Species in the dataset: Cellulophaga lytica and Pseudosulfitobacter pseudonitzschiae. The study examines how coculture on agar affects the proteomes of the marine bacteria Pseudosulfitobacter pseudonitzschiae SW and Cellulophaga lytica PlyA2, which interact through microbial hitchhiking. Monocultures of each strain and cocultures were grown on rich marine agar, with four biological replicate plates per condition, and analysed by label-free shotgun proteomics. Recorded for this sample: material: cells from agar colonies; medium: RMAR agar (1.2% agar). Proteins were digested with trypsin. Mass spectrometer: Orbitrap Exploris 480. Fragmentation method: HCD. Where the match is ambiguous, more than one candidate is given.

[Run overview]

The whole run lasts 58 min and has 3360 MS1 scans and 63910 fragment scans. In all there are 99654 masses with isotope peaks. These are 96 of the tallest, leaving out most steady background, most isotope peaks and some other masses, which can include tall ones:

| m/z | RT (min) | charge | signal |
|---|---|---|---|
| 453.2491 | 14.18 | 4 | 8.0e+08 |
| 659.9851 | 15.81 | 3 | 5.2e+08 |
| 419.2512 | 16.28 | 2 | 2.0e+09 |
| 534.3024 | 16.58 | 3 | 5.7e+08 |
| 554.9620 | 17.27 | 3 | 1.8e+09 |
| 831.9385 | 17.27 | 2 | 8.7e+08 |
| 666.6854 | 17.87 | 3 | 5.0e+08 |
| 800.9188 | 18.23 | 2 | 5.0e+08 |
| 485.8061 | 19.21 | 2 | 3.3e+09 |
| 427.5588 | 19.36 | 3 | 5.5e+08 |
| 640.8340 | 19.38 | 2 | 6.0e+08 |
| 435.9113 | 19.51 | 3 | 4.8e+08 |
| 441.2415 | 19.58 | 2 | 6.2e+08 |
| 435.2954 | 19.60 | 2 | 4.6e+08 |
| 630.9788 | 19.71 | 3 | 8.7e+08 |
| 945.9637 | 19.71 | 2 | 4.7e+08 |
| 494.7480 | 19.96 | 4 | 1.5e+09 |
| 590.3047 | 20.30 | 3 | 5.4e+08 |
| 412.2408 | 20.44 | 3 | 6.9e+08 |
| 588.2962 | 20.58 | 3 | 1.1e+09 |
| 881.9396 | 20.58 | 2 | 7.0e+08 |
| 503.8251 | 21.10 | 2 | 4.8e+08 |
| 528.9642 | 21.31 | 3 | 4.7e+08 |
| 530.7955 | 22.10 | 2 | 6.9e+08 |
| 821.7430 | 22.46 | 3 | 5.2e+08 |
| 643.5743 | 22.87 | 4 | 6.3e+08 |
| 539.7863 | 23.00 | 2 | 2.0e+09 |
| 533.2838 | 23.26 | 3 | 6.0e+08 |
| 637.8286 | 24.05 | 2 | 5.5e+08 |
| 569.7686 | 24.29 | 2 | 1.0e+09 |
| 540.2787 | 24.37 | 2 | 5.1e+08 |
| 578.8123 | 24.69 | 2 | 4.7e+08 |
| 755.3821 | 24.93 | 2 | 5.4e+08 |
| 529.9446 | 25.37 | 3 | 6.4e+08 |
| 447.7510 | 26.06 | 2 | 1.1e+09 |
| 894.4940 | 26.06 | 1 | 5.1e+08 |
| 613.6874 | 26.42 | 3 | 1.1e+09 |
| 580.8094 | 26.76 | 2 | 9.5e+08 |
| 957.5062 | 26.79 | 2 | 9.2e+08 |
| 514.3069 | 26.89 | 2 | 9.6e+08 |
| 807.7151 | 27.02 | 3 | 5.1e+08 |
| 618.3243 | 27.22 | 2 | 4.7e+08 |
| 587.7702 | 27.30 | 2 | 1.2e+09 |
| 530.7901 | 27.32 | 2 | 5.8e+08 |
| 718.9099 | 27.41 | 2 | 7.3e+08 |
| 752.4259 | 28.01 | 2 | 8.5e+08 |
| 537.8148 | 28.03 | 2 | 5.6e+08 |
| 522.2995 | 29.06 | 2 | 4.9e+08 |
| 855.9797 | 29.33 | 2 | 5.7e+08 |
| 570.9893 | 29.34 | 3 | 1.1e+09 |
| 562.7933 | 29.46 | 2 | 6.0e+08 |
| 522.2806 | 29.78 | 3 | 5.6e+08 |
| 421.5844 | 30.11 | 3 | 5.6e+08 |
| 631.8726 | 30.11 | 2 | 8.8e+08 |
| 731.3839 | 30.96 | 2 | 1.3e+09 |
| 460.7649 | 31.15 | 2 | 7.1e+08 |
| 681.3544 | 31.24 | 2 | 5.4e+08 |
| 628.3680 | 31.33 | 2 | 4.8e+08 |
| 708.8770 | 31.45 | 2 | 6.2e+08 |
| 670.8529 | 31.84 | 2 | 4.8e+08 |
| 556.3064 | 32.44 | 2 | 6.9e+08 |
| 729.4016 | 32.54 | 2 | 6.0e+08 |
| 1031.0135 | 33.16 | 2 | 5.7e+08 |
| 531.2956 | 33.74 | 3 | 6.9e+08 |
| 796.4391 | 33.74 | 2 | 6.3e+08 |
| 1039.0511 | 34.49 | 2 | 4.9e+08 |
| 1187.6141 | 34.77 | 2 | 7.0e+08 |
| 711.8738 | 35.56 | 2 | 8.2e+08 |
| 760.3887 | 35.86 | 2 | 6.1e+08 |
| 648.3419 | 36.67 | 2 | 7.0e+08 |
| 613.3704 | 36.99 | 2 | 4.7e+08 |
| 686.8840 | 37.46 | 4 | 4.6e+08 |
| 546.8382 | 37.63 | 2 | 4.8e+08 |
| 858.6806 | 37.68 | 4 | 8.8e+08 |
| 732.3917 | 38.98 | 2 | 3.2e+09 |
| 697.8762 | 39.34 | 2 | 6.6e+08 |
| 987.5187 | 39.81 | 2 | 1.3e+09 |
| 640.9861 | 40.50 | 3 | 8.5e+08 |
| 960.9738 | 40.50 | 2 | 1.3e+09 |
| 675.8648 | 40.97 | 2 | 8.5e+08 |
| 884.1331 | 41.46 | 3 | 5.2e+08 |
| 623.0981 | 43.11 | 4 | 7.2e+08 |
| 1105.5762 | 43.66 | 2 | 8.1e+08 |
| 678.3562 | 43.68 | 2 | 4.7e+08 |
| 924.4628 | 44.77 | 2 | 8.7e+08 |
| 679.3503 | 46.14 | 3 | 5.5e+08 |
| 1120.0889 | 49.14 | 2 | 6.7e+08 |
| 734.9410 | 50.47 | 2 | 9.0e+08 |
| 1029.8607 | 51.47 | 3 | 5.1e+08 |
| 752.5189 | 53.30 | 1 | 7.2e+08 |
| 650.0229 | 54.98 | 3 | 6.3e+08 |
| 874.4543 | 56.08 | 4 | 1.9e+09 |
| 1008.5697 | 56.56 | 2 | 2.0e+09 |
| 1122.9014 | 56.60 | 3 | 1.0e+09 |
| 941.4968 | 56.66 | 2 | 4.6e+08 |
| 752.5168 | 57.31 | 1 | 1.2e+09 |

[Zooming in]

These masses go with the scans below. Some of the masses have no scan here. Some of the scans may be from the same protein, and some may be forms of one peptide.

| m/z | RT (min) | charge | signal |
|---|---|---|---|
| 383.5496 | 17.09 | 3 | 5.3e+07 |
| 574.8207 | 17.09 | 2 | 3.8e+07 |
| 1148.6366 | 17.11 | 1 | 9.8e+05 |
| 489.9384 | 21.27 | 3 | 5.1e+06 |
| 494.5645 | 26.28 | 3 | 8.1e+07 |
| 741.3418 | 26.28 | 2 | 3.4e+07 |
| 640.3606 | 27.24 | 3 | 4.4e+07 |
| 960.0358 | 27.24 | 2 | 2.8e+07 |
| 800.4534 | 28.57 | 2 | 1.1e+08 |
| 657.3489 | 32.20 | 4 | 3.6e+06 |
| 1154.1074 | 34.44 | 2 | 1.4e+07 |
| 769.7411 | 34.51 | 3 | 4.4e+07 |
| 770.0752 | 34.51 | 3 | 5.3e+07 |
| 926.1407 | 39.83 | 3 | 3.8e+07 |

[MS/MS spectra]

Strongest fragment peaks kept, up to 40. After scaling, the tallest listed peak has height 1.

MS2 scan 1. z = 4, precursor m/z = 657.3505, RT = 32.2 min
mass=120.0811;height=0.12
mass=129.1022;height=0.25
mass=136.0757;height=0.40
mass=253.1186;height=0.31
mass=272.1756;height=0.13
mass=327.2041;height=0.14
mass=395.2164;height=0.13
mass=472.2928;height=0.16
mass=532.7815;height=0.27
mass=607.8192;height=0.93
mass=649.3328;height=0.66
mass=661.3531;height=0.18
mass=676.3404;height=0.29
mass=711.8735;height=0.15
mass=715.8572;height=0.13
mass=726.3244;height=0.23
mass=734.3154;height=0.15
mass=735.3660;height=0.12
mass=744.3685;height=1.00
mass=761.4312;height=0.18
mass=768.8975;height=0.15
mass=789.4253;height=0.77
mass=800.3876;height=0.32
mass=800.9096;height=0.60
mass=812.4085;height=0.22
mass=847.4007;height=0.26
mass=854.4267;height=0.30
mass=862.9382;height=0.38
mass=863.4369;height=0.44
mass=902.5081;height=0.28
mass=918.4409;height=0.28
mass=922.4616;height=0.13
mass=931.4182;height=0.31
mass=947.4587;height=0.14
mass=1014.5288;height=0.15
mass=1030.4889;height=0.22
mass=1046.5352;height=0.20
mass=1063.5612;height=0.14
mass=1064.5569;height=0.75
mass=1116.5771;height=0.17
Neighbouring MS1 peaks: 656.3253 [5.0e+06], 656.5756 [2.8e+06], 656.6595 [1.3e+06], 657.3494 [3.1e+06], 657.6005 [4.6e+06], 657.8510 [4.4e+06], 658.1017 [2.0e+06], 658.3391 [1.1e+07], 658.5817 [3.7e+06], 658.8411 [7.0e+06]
Peptide candidates:
  YRTPGTLITSNTSGIPIKFMSEGR (90%)
Fragment assignments: 120.0811 [imm F] | 136.0757 [imm Y] | 395.2164 [b7²⁺] | 532.7815 [y9²⁺] | 661.3531 [y12²⁺] | 676.3404 [b6] | 711.8735 [y13²⁺] | 726.3244 [y6] | 761.4312 [a7] | 768.8975 [y14²⁺] | 789.4253 [b7] | 812.4085 [y15²⁺] | 854.4267 [y7] | 862.9382 [y16²⁺] | 863.4369 [y16²⁺ M+1] | 902.5081 [b8] | 1046.5352 [y9-H2O] | 1064.5569 [y9]

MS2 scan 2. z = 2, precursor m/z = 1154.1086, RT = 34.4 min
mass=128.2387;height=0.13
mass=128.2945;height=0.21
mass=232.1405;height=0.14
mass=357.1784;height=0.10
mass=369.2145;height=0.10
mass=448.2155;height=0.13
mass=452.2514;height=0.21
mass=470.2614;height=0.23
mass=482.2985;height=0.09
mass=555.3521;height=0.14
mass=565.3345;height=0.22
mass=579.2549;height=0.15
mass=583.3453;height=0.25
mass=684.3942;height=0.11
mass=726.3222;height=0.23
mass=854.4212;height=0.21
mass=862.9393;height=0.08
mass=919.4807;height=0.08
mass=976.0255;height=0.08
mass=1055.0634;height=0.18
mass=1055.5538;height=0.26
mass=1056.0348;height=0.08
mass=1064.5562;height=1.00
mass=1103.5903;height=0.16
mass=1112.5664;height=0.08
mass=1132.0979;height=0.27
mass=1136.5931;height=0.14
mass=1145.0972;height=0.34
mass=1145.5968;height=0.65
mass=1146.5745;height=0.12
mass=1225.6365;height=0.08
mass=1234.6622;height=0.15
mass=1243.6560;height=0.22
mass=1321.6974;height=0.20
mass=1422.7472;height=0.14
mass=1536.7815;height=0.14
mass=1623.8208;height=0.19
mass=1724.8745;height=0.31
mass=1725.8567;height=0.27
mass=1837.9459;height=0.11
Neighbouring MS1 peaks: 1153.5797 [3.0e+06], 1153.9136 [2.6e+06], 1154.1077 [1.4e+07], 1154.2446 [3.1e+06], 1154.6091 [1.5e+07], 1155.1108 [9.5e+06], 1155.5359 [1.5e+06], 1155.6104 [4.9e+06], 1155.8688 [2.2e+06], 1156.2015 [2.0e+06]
Against scan 1, this peptide measures about 319.17 Da lighter. Recurring here: that scan's y6, y7, y9 and y16²⁺. Moved by the same mass: scan 1's b6 to 357.1784 (b4 here), b7 to 470.2614 (b5 here), b8 to 583.3453 (b6 here).
Peptide candidates:
  TPGTLITSNTSGIPIKFMSEGR (99%)
Fragment assignments: 232.1405 [y2] | 357.1784 [b4] | 369.2145 [internal PGTL] | 448.2155 [y4] | 452.2514 [b5-H2O] | 470.2614 [b5] | 482.2985 [internal PGTLI] | 555.3521 [a6] | 565.3345 [b6-H2O] | 579.2549 [y5] | 583.3453 [b6] | 684.3942 [b7] | 726.3222 [y6] | 854.4212 [y7] | 862.9393 [y16²⁺] | 919.4807 [y17²⁺] | 976.0255 [y18²⁺] | 1055.0634 [y20²⁺] | 1064.5562 [y9] | 1103.5903 [y21²⁺] | 1112.5664 [b12-H2O] | 1145.0972 [precursor-H2O²⁺] | 1145.5968 [precursor-NH3²⁺] | 1225.6365 [b13-H2O] | 1234.6622 [y11] | 1243.6560 [b13] | 1321.6974 [y12] | 1422.7472 [y13] | 1536.7815 [y14] | 1623.8208 [y15] | 1724.8745 [y16] | 1837.9459 [y17]

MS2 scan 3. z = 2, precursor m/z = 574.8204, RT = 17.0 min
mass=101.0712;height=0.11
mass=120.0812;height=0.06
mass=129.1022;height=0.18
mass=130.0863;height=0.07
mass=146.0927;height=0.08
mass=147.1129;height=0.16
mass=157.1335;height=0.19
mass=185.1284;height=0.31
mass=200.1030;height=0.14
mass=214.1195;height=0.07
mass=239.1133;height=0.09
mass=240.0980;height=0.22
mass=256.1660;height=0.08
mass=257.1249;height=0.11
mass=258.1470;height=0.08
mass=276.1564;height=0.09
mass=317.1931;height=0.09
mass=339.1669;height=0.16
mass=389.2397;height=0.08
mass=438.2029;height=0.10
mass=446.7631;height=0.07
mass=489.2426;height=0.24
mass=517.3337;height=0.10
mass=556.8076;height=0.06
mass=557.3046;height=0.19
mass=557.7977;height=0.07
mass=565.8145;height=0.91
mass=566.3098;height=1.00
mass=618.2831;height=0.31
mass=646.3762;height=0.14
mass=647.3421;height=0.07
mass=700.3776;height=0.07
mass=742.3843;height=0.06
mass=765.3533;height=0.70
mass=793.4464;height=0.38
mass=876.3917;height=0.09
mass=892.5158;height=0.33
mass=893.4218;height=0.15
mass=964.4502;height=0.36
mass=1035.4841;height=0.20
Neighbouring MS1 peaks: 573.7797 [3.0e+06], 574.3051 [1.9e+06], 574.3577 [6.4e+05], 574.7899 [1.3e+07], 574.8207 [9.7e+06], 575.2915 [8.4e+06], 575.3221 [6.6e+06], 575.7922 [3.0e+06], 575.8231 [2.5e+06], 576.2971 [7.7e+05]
Peptide candidates:
  QQVFEKLEK (99%)
Fragment assignments: 101.0712 [a1] | 120.0812 [imm F] | 129.1022 [y1-H2O] | 130.0863 [y1-NH3] | 147.1129 [y1] | 239.1133 [b2-H2O] | 240.0980 [b2-NH3] | 257.1249 [b2] | 258.1470 [y2-H2O] | 276.1564 [y2] | 339.1669 [b3-NH3] | 389.2397 [y3] | 446.7631 [y7²⁺] | 517.3337 [y4] | 565.8145 [precursor-H2O²⁺] | 566.3098 [precursor-NH3²⁺] | 646.3762 [y5] | 742.3843 [b6-H2O] | 793.4464 [y6] | 892.5158 [y7]
Likely also present: IAAQFEGDAAR (2+, m/z 574.79): 185.1284 [b2] | 256.1660 [b3] | 317.1931 [y3] | 489.2426 [y5] | 618.2831 [y6] | 765.3533 [y7] | 964.4502 [y9] | 1035.4841 [y10]

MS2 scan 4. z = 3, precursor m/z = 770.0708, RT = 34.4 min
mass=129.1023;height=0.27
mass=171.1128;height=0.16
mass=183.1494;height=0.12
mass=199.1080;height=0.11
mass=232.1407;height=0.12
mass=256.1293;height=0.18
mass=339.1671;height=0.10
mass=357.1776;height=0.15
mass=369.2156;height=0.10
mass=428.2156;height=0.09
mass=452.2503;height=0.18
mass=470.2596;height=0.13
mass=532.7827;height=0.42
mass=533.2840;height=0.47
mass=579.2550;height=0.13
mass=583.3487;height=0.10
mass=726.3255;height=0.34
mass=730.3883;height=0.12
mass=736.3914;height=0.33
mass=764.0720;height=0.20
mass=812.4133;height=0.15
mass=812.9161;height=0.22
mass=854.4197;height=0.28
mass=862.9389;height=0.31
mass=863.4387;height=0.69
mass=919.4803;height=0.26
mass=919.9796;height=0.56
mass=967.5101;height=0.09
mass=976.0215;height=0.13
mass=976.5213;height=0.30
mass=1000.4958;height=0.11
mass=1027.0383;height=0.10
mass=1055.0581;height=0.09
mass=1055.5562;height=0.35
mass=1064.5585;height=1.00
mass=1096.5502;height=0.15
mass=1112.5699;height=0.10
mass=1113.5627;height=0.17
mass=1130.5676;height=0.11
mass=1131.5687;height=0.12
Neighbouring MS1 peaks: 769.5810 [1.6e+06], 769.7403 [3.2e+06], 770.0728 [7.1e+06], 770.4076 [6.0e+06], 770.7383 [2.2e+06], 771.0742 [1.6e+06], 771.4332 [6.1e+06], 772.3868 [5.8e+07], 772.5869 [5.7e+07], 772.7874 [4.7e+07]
Peptide candidates:
  TPGTLITSNTSGIPIKFMSEGR via the M+1 peak (60%)
  TPGTLITSN(deam)TSGIPIKFMSEGR (25%)
Fragment assignments (first sequence): 171.1128 [a2] | 199.1080 [b2] | 232.1407 [y2] | 256.1293 [b3] | 339.1671 [b4-H2O] | 357.1776 [b4] | 369.2156 [internal PGTL] | 452.2503 [b5-H2O] | 470.2596 [b5] | 532.7827 [y9²⁺] | 533.2840 [y9²⁺ M+1] | 579.2550 [y5] | 583.3487 [b6] | 726.3255 [y6] | 764.0720 [precursor-NH3³⁺] | 812.4133 [y15²⁺] | 812.9161 [y15²⁺ M+1] | 854.4197 [y7] | 862.9389 [y16²⁺] | 863.4387 [y16²⁺ M+1] | 919.4803 [y17²⁺] | 919.9796 [y17²⁺ M+1] | 967.5101 [y8] | 976.0215 [y18²⁺] | 976.5213 [y18²⁺ M+1] | 1055.0581 [y20²⁺] | 1055.5562 [y20²⁺ M+1] | 1064.5585 [y9] | 1112.5699 [b12-H2O] | 1130.5676 [b12] | 1131.5687 [b12 M+1]

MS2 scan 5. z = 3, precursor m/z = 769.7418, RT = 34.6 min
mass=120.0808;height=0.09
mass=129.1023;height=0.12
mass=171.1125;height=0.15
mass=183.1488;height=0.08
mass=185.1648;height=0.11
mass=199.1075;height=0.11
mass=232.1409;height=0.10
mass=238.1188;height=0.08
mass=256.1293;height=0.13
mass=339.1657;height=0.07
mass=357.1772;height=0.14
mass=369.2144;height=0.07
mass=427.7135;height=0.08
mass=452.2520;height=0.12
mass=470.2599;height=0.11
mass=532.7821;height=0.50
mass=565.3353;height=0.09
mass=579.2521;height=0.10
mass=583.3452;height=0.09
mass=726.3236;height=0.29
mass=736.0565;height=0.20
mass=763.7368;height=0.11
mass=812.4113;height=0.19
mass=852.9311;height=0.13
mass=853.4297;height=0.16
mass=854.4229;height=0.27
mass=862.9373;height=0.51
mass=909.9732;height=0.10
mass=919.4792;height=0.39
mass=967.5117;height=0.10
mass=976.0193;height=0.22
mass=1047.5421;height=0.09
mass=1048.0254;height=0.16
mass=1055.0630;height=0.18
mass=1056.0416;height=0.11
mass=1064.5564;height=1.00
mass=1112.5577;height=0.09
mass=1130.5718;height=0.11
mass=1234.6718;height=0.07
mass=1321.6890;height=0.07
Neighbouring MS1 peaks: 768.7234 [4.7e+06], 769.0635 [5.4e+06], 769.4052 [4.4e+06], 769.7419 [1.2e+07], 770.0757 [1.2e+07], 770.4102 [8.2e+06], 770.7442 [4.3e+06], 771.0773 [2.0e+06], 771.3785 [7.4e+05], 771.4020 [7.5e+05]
The same neutral mass as scan 2, in a different charge state and at about the same time. Recurring here: that scan's y7, y9, y11, y12, y16²⁺, y17²⁺, y18²⁺ and y20²⁺.
Peptide candidates:
  TPGTLITSNTSGIPIKFMSEGR (99%)
Fragment assignments: 120.0808 [imm F] | 171.1125 [a2] | 199.1075 [b2] | 232.1409 [y2] | 238.1188 [b3-H2O] | 256.1293 [b3] | 339.1657 [b4-H2O] | 357.1772 [b4] | 369.2144 [internal PGTL] | 427.7135 [y7²⁺] | 452.2520 [b5-H2O] | 470.2599 [b5] | 532.7821 [y9²⁺] | 565.3353 [b6-H2O] | 579.2521 [y5] | 583.3452 [b6] | 726.3236 [y6] | 736.0565 [y21³⁺] | 763.7368 [precursor-H2O³⁺] | 812.4113 [y15²⁺] | 854.4229 [y7] | 862.9373 [y16²⁺] | 919.4792 [y17²⁺] | 967.5117 [y8] | 976.0193 [y18²⁺] | 1055.0630 [y20²⁺] | 1064.5564 [y9] | 1112.5577 [b12-H2O] | 1130.5718 [b12] | 1234.6718 [y11] | 1321.6890 [y12]

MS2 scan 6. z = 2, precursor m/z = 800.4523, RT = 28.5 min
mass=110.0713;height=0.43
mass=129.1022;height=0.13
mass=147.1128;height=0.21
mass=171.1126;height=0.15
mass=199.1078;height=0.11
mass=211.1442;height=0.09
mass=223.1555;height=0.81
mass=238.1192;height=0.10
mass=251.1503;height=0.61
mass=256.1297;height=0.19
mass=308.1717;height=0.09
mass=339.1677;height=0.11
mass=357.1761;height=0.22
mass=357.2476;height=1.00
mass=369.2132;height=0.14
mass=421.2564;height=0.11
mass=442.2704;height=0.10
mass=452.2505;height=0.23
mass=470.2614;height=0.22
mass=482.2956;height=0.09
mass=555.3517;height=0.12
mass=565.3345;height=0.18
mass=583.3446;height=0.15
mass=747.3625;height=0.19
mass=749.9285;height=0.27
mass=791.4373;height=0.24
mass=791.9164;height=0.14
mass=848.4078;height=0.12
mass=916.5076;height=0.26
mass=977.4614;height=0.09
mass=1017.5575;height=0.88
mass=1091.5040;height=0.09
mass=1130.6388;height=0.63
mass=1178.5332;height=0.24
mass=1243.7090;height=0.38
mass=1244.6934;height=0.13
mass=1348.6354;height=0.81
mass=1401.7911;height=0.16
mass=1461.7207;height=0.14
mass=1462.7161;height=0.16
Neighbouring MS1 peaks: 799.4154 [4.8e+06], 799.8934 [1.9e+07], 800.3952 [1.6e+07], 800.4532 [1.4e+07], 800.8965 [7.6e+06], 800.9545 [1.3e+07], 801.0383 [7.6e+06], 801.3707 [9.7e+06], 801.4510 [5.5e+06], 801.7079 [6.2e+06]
Compared with scan 2, this peptide measures about 707.31 Da lighter. Recurring here: that scan's b4, b5 and b6. Shifted by that mass: that scan's y7 to 147.1128 (y1 here), y9 to 357.2476 (y3 here), y15 to 916.5076 (y9 here), y16 to 1017.5575 (y10 here), y17 to 1130.6388 (y11 here).
Peptide candidates:
  TPGTLITSNTSGIPIK (99%)
Fragment assignments: 129.1022 [y1-H2O] | 147.1128 [y1] | 171.1126 [a2] | 199.1078 [b2] | 211.1442 [internal IP] | 238.1192 [b3-H2O] | 256.1297 [b3] | 339.1677 [b4-H2O] | 357.1761 [b4] | 357.2476 [y3] | 369.2132 [internal PGTL] | 452.2505 [b5-H2O] | 470.2614 [b5] | 482.2956 [internal PGTLI] | 555.3517 [a6] | 565.3345 [b6-H2O] | 583.3446 [b6] | 749.9285 [y15²⁺] | 791.4373 [precursor-H2O²⁺] | 916.5076 [y9] | 1017.5575 [y10] | 1130.6388 [y11] | 1401.7911 [y14]
Likely also present: HIGLSNETPWGTMR (2+, m/z 799.89): 251.1503 [b2] | 308.1717 [b3] | 421.2564 [b4] | 747.3625 [y6] | 848.4078 [y7] | 1348.6354 [y12] | 1461.7207 [y13]

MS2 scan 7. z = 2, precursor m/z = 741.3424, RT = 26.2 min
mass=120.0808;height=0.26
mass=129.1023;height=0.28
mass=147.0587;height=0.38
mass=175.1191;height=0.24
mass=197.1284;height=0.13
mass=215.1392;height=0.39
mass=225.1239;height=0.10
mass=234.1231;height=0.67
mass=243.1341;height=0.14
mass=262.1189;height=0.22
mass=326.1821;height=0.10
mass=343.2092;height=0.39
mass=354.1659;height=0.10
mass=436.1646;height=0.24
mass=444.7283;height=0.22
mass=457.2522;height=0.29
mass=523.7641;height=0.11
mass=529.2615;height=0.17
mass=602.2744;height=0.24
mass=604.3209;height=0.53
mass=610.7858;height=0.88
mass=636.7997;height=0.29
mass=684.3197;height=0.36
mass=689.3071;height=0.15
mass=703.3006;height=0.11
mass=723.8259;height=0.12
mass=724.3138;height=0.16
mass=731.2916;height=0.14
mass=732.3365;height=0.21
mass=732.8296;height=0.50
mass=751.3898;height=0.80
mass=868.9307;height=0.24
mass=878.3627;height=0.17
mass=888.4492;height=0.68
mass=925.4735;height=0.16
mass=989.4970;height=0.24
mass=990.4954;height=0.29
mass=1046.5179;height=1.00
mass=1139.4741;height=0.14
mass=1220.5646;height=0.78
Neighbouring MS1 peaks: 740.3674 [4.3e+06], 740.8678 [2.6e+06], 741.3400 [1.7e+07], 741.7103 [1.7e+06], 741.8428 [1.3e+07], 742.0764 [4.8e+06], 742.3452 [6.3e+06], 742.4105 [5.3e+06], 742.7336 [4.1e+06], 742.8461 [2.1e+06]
Peptide candidates:
  NFC[+71.0371]GTHFFNPAR (90%)
Fragment assignments: 120.0808 [imm F] | 175.1191 [y1] | 234.1231 [a2] | 262.1189 [b2] | 326.1821 [y3-NH3] | 343.2092 [y3] | 436.1646 [b3] | 444.7283 [y7²⁺] | 457.2522 [y4] | 523.7641 [y9²⁺] | 602.2744 [y10-NH3²⁺] | 604.3209 [y5] | 610.7858 [y10²⁺] | 684.3197 [y11²⁺] | 703.3006 [a6] | 731.2916 [b6] | 732.3365 [precursor-H2O²⁺] | 732.8296 [precursor-NH3²⁺] | 751.3898 [y6] | 878.3627 [b7] | 888.4492 [y7] | 989.4970 [y8] | 990.4954 [y8 M+1] | 1046.5179 [y9] | 1139.4741 [b9] | 1220.5646 [y10]

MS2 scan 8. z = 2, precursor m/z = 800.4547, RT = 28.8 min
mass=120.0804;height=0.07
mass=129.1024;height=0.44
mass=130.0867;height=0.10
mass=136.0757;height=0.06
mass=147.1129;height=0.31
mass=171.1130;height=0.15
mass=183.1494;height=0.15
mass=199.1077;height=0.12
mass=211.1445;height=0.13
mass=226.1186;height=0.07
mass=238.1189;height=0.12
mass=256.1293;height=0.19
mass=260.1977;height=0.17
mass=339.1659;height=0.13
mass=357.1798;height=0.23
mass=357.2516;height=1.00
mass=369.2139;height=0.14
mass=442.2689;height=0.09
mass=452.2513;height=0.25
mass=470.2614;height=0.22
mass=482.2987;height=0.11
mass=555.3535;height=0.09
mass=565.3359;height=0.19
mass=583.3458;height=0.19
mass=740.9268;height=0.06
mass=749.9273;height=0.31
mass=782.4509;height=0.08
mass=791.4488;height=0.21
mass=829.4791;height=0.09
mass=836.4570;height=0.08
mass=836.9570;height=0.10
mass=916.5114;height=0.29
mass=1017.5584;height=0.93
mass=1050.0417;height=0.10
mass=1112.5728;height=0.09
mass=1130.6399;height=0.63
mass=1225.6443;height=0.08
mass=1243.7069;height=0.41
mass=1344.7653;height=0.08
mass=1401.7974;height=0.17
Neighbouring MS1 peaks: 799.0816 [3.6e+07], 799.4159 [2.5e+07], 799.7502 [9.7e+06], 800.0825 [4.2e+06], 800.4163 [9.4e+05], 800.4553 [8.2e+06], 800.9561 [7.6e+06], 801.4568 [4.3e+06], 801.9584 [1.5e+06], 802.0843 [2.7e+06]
The same precursor as scan 6 and at about the same time. Shared peaks include scan 6's b6, y1, y3, y9, y10, y11, y14 and y15²⁺.
Peptide candidates:
  TPGTLITSNTSGIPIK (99%)
Fragment assignments: 129.1024 [y1-H2O] | 130.0867 [y1-NH3] | 147.1129 [y1] | 171.1130 [a2] | 183.1494 [internal IP-CO] | 199.1077 [b2] | 211.1445 [internal IP] | 238.1189 [b3-H2O] | 256.1293 [b3] | 260.1977 [y2] | 339.1659 [b4-H2O] | 357.1798 [b4] | 357.2516 [y3] | 369.2139 [internal PGTL] | 442.2689 [a5] | 452.2513 [b5-H2O] | 470.2614 [b5] | 482.2987 [internal PGTLI] | 555.3535 [a6] | 565.3359 [b6-H2O] | 583.3458 [b6] | 740.9268 [y15-H2O²⁺] | 749.9273 [y15²⁺] | 791.4488 [precursor-H2O²⁺] | 829.4791 [y8] | 916.5114 [y9] | 1017.5584 [y10] | 1130.6399 [y11] | 1225.6443 [b13-H2O] | 1344.7653 [y13] | 1401.7974 [y14]

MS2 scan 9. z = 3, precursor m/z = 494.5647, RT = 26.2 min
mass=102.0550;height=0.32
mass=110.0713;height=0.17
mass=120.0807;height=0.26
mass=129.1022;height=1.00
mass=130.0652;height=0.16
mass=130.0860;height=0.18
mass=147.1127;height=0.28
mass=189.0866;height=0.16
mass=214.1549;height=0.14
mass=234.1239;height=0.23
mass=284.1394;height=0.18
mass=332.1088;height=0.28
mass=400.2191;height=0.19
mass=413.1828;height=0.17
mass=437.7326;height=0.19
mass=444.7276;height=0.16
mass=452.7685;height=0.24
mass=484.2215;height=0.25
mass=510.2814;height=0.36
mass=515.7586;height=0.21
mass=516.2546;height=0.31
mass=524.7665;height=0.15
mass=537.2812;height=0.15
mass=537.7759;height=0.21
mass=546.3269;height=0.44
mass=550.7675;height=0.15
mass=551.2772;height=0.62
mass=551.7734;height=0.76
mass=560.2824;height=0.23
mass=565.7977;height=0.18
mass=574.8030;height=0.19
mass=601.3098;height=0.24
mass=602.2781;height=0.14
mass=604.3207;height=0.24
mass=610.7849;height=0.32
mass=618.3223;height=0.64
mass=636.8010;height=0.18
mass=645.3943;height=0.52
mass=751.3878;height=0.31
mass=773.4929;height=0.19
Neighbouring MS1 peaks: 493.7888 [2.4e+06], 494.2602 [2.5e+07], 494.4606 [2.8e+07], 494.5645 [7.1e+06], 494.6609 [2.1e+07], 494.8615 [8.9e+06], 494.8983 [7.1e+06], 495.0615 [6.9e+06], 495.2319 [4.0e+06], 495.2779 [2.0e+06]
Same neutral mass as scan 7, at another charge and at about the same time. The peaks in common include scan 7's y5, y6, y7²⁺ and y10²⁺.
Peptide candidates:
  NFC[+71.0371]GTHFFNPAR (90%)
Fragment assignments: 110.0713 [imm H] | 120.0807 [imm F] | 234.1239 [a2] | 444.7276 [y7²⁺] | 602.2781 [y10-NH3²⁺] | 604.3207 [y5] | 610.7849 [y10²⁺] | 751.3878 [y6]

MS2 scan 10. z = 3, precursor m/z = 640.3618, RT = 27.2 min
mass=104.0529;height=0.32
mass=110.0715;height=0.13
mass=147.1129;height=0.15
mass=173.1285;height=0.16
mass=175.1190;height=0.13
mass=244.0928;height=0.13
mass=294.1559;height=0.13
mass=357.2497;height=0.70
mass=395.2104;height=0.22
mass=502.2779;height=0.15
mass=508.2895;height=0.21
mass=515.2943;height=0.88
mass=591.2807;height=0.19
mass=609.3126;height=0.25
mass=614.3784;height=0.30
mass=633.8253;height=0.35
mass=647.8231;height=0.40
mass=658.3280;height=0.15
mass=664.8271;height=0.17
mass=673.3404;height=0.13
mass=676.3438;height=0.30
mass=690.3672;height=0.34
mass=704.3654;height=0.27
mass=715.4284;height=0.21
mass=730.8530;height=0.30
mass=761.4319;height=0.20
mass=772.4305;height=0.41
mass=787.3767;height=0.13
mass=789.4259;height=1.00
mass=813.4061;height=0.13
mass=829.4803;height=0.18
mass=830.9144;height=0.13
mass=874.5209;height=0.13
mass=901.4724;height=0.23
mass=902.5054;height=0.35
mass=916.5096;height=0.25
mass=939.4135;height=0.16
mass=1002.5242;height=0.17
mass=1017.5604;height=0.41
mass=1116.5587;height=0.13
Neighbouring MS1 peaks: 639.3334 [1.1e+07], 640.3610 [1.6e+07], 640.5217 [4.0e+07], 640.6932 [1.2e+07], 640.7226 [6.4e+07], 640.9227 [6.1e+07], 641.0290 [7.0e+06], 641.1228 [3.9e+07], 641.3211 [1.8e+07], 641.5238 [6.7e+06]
Compared with scan 8, this peptide measures about 319.17 Da heavier. Shared peaks include scan 8's y1, y3, y8, y9 and y10. Moved by the same mass: scan 8's b4 to 676.3438 (b6 here), b5 to 789.4259 (b7 here), b6 to 902.5054 (b8 here).
Peptide candidates:
  YRTPGTLITSNTSGIPIK (99%)
Fragment assignments: 147.1129 [y1] | 357.2497 [y3] | 395.2104 [b7²⁺] | 502.2779 [b9²⁺] | 614.3784 [y6] | 658.3280 [b6-H2O] | 676.3438 [b6] | 715.4284 [y7] | 761.4319 [a7] | 789.4259 [b7] | 829.4803 [y8] | 902.5054 [b8] | 916.5096 [y9] | 1017.5604 [y10]

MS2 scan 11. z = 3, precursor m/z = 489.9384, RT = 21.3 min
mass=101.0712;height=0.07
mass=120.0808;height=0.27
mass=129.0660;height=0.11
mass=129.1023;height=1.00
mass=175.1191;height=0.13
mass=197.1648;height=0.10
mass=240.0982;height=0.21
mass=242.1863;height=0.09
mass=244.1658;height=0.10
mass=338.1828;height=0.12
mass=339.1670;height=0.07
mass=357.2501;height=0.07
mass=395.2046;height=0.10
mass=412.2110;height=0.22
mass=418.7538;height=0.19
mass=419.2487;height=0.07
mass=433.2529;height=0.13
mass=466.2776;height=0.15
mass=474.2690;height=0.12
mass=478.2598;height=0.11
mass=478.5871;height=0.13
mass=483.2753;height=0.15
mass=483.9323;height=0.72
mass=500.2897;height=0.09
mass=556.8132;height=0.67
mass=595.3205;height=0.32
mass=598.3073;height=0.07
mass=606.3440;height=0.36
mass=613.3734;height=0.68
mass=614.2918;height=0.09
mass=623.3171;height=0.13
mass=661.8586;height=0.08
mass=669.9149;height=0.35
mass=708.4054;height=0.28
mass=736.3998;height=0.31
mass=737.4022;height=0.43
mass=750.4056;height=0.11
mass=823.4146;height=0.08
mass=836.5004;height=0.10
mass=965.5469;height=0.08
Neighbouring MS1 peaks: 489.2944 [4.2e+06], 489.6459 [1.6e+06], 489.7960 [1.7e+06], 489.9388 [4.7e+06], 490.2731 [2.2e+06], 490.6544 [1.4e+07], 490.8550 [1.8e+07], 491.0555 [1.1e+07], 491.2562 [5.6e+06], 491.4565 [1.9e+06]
Compared with scan 3, this peptide measures about 319.17 Da heavier. Moved by the same mass: that scan's y1 to 466.2776 (y3 here), y2 to 595.3205 (y4 here), y3 to 708.4054 (y5 here), y4 to 836.5004 (y6 here), y5 to 965.5469 (y7 here).
Peptide candidates:
  QQVFEKLEKYR (99%)
Fragment assignments: 101.0712 [a1] | 120.0808 [imm F] | 175.1191 [y1] | 240.0982 [b2-NH3] | 242.1863 [internal KL] | 338.1828 [y2] | 339.1670 [b3-NH3] | 418.7538 [y6²⁺] | 466.2776 [y3] | 474.2690 [y7-H2O²⁺] | 483.2753 [y7²⁺] | 483.9323 [precursor-H2O³⁺] | 556.8132 [y8²⁺] | 595.3205 [y4] | 606.3440 [y9²⁺] | 614.2918 [b5-H2O] | 661.8586 [y10-NH3²⁺] | 708.4054 [y5] | 836.5004 [y6] | 965.5469 [y7]

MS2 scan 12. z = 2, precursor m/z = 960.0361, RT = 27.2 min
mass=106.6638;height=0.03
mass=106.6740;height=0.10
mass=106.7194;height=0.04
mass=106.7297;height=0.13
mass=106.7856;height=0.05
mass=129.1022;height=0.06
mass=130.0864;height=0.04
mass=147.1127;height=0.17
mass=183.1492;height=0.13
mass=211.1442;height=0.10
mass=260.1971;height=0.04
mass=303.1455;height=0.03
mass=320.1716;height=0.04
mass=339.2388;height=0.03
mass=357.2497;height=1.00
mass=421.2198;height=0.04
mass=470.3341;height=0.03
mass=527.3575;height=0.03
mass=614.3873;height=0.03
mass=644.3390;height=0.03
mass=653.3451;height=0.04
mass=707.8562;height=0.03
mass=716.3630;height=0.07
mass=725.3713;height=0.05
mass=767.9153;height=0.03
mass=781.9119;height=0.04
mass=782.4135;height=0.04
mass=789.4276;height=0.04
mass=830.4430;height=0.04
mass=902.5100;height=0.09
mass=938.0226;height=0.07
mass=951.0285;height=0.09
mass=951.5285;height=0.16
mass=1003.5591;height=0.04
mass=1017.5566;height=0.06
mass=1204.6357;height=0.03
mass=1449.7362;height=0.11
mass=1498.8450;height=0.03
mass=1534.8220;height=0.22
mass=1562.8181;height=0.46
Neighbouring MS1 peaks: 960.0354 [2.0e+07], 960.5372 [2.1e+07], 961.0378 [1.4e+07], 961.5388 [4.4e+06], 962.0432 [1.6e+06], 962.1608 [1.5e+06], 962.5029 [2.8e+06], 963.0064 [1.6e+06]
Same neutral mass as scan 10, at another charge and at about the same time. Recurring here: scan 10's b7, b8, y1, y3, y6 and y10.
Peptide candidates:
  YRTPGTLITSNTSGIPIK (99%)
Fragment assignments: 129.1022 [y1-H2O] | 130.0864 [y1-NH3] | 147.1127 [y1] | 183.1492 [internal IP-CO] | 211.1442 [internal IP] | 260.1971 [y2] | 303.1455 [b2-NH3] | 320.1716 [b2] | 339.2388 [y3-H2O] | 357.2497 [y3] | 421.2198 [b3] | 470.3341 [y4] | 527.3575 [y5] | 614.3873 [y6] | 644.3390 [b12-H2O²⁺] | 653.3451 [b12²⁺] | 716.3630 [b14-H2O²⁺] | 725.3713 [b14²⁺] | 781.9119 [b15²⁺] | 782.4135 [b15²⁺ M+1] | 789.4276 [b7] | 830.4430 [b16²⁺] | 902.5100 [b8] | 951.0285 [precursor-H2O²⁺] | 951.5285 [precursor-NH3²⁺] | 1003.5591 [b9] | 1017.5566 [y10] | 1204.6357 [b11] | 1449.7362 [b14] | 1498.8450 [y15] | 1534.8220 [a15] | 1562.8181 [b15]

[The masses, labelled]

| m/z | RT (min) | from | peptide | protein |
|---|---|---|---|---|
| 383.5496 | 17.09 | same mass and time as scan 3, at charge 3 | QQVFEKLEK | 3-hydroxyacyl-CoA dehydrogenase NAD-binding protein (F0RIL8) |
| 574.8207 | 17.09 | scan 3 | QQVFEKLEK | 3-hydroxyacyl-CoA dehydrogenase NAD-binding protein (F0RIL8) |
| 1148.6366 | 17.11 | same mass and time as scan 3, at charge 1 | QQVFEKLEK | 3-hydroxyacyl-CoA dehydrogenase NAD-binding protein (F0RIL8) |
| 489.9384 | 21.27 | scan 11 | QQVFEKLEKYR | 3-hydroxyacyl-CoA dehydrogenase NAD-binding protein (F0RIL8) |
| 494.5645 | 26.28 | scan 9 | NFC[+71.0371]GTHFFNPAR | 3-hydroxyacyl-CoA dehydrogenase NAD-binding protein (F0RIL8) |
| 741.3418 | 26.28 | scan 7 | NFC[+71.0371]GTHFFNPAR | 3-hydroxyacyl-CoA dehydrogenase NAD-binding protein (F0RIL8) |
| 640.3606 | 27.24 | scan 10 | YRTPGTLITSNTSGIPIK | 3-hydroxyacyl-CoA dehydrogenase NAD-binding protein (F0RIL8) |
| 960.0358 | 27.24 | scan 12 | YRTPGTLITSNTSGIPIK | 3-hydroxyacyl-CoA dehydrogenase NAD-binding protein (F0RIL8) |
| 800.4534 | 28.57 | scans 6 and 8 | TPGTLITSNTSGIPIK | 3-hydroxyacyl-CoA dehydrogenase NAD-binding protein (F0RIL8) |
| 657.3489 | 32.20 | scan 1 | YRTPGTLITSNTSGIPIKFMSEGR | 3-hydroxyacyl-CoA dehydrogenase NAD-binding protein (F0RIL8) |
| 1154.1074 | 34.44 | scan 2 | TPGTLITSNTSGIPIKFMSEGR | 3-hydroxyacyl-CoA dehydrogenase NAD-binding protein (F0RIL8) |
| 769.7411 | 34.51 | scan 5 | TPGTLITSNTSGIPIKFMSEGR | 3-hydroxyacyl-CoA dehydrogenase NAD-binding protein (F0RIL8) |
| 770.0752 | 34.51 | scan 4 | TPGTLITSNTSGIPIKFMSEGR via the M+1 peak (uncertain) | 3-hydroxyacyl-CoA dehydrogenase NAD-binding protein (F0RIL8) |
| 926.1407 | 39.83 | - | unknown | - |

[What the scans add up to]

- Scans 1, 2, 3, 4, 5, 6, 7, 8, 9, 10, 11 and 12: 7 peptides of 3-hydroxyacyl-CoA dehydrogenase NAD-binding protein (Celly_2545, F0RIL8). These scans cover residues 116-148 and 155-166 of its 801 residues.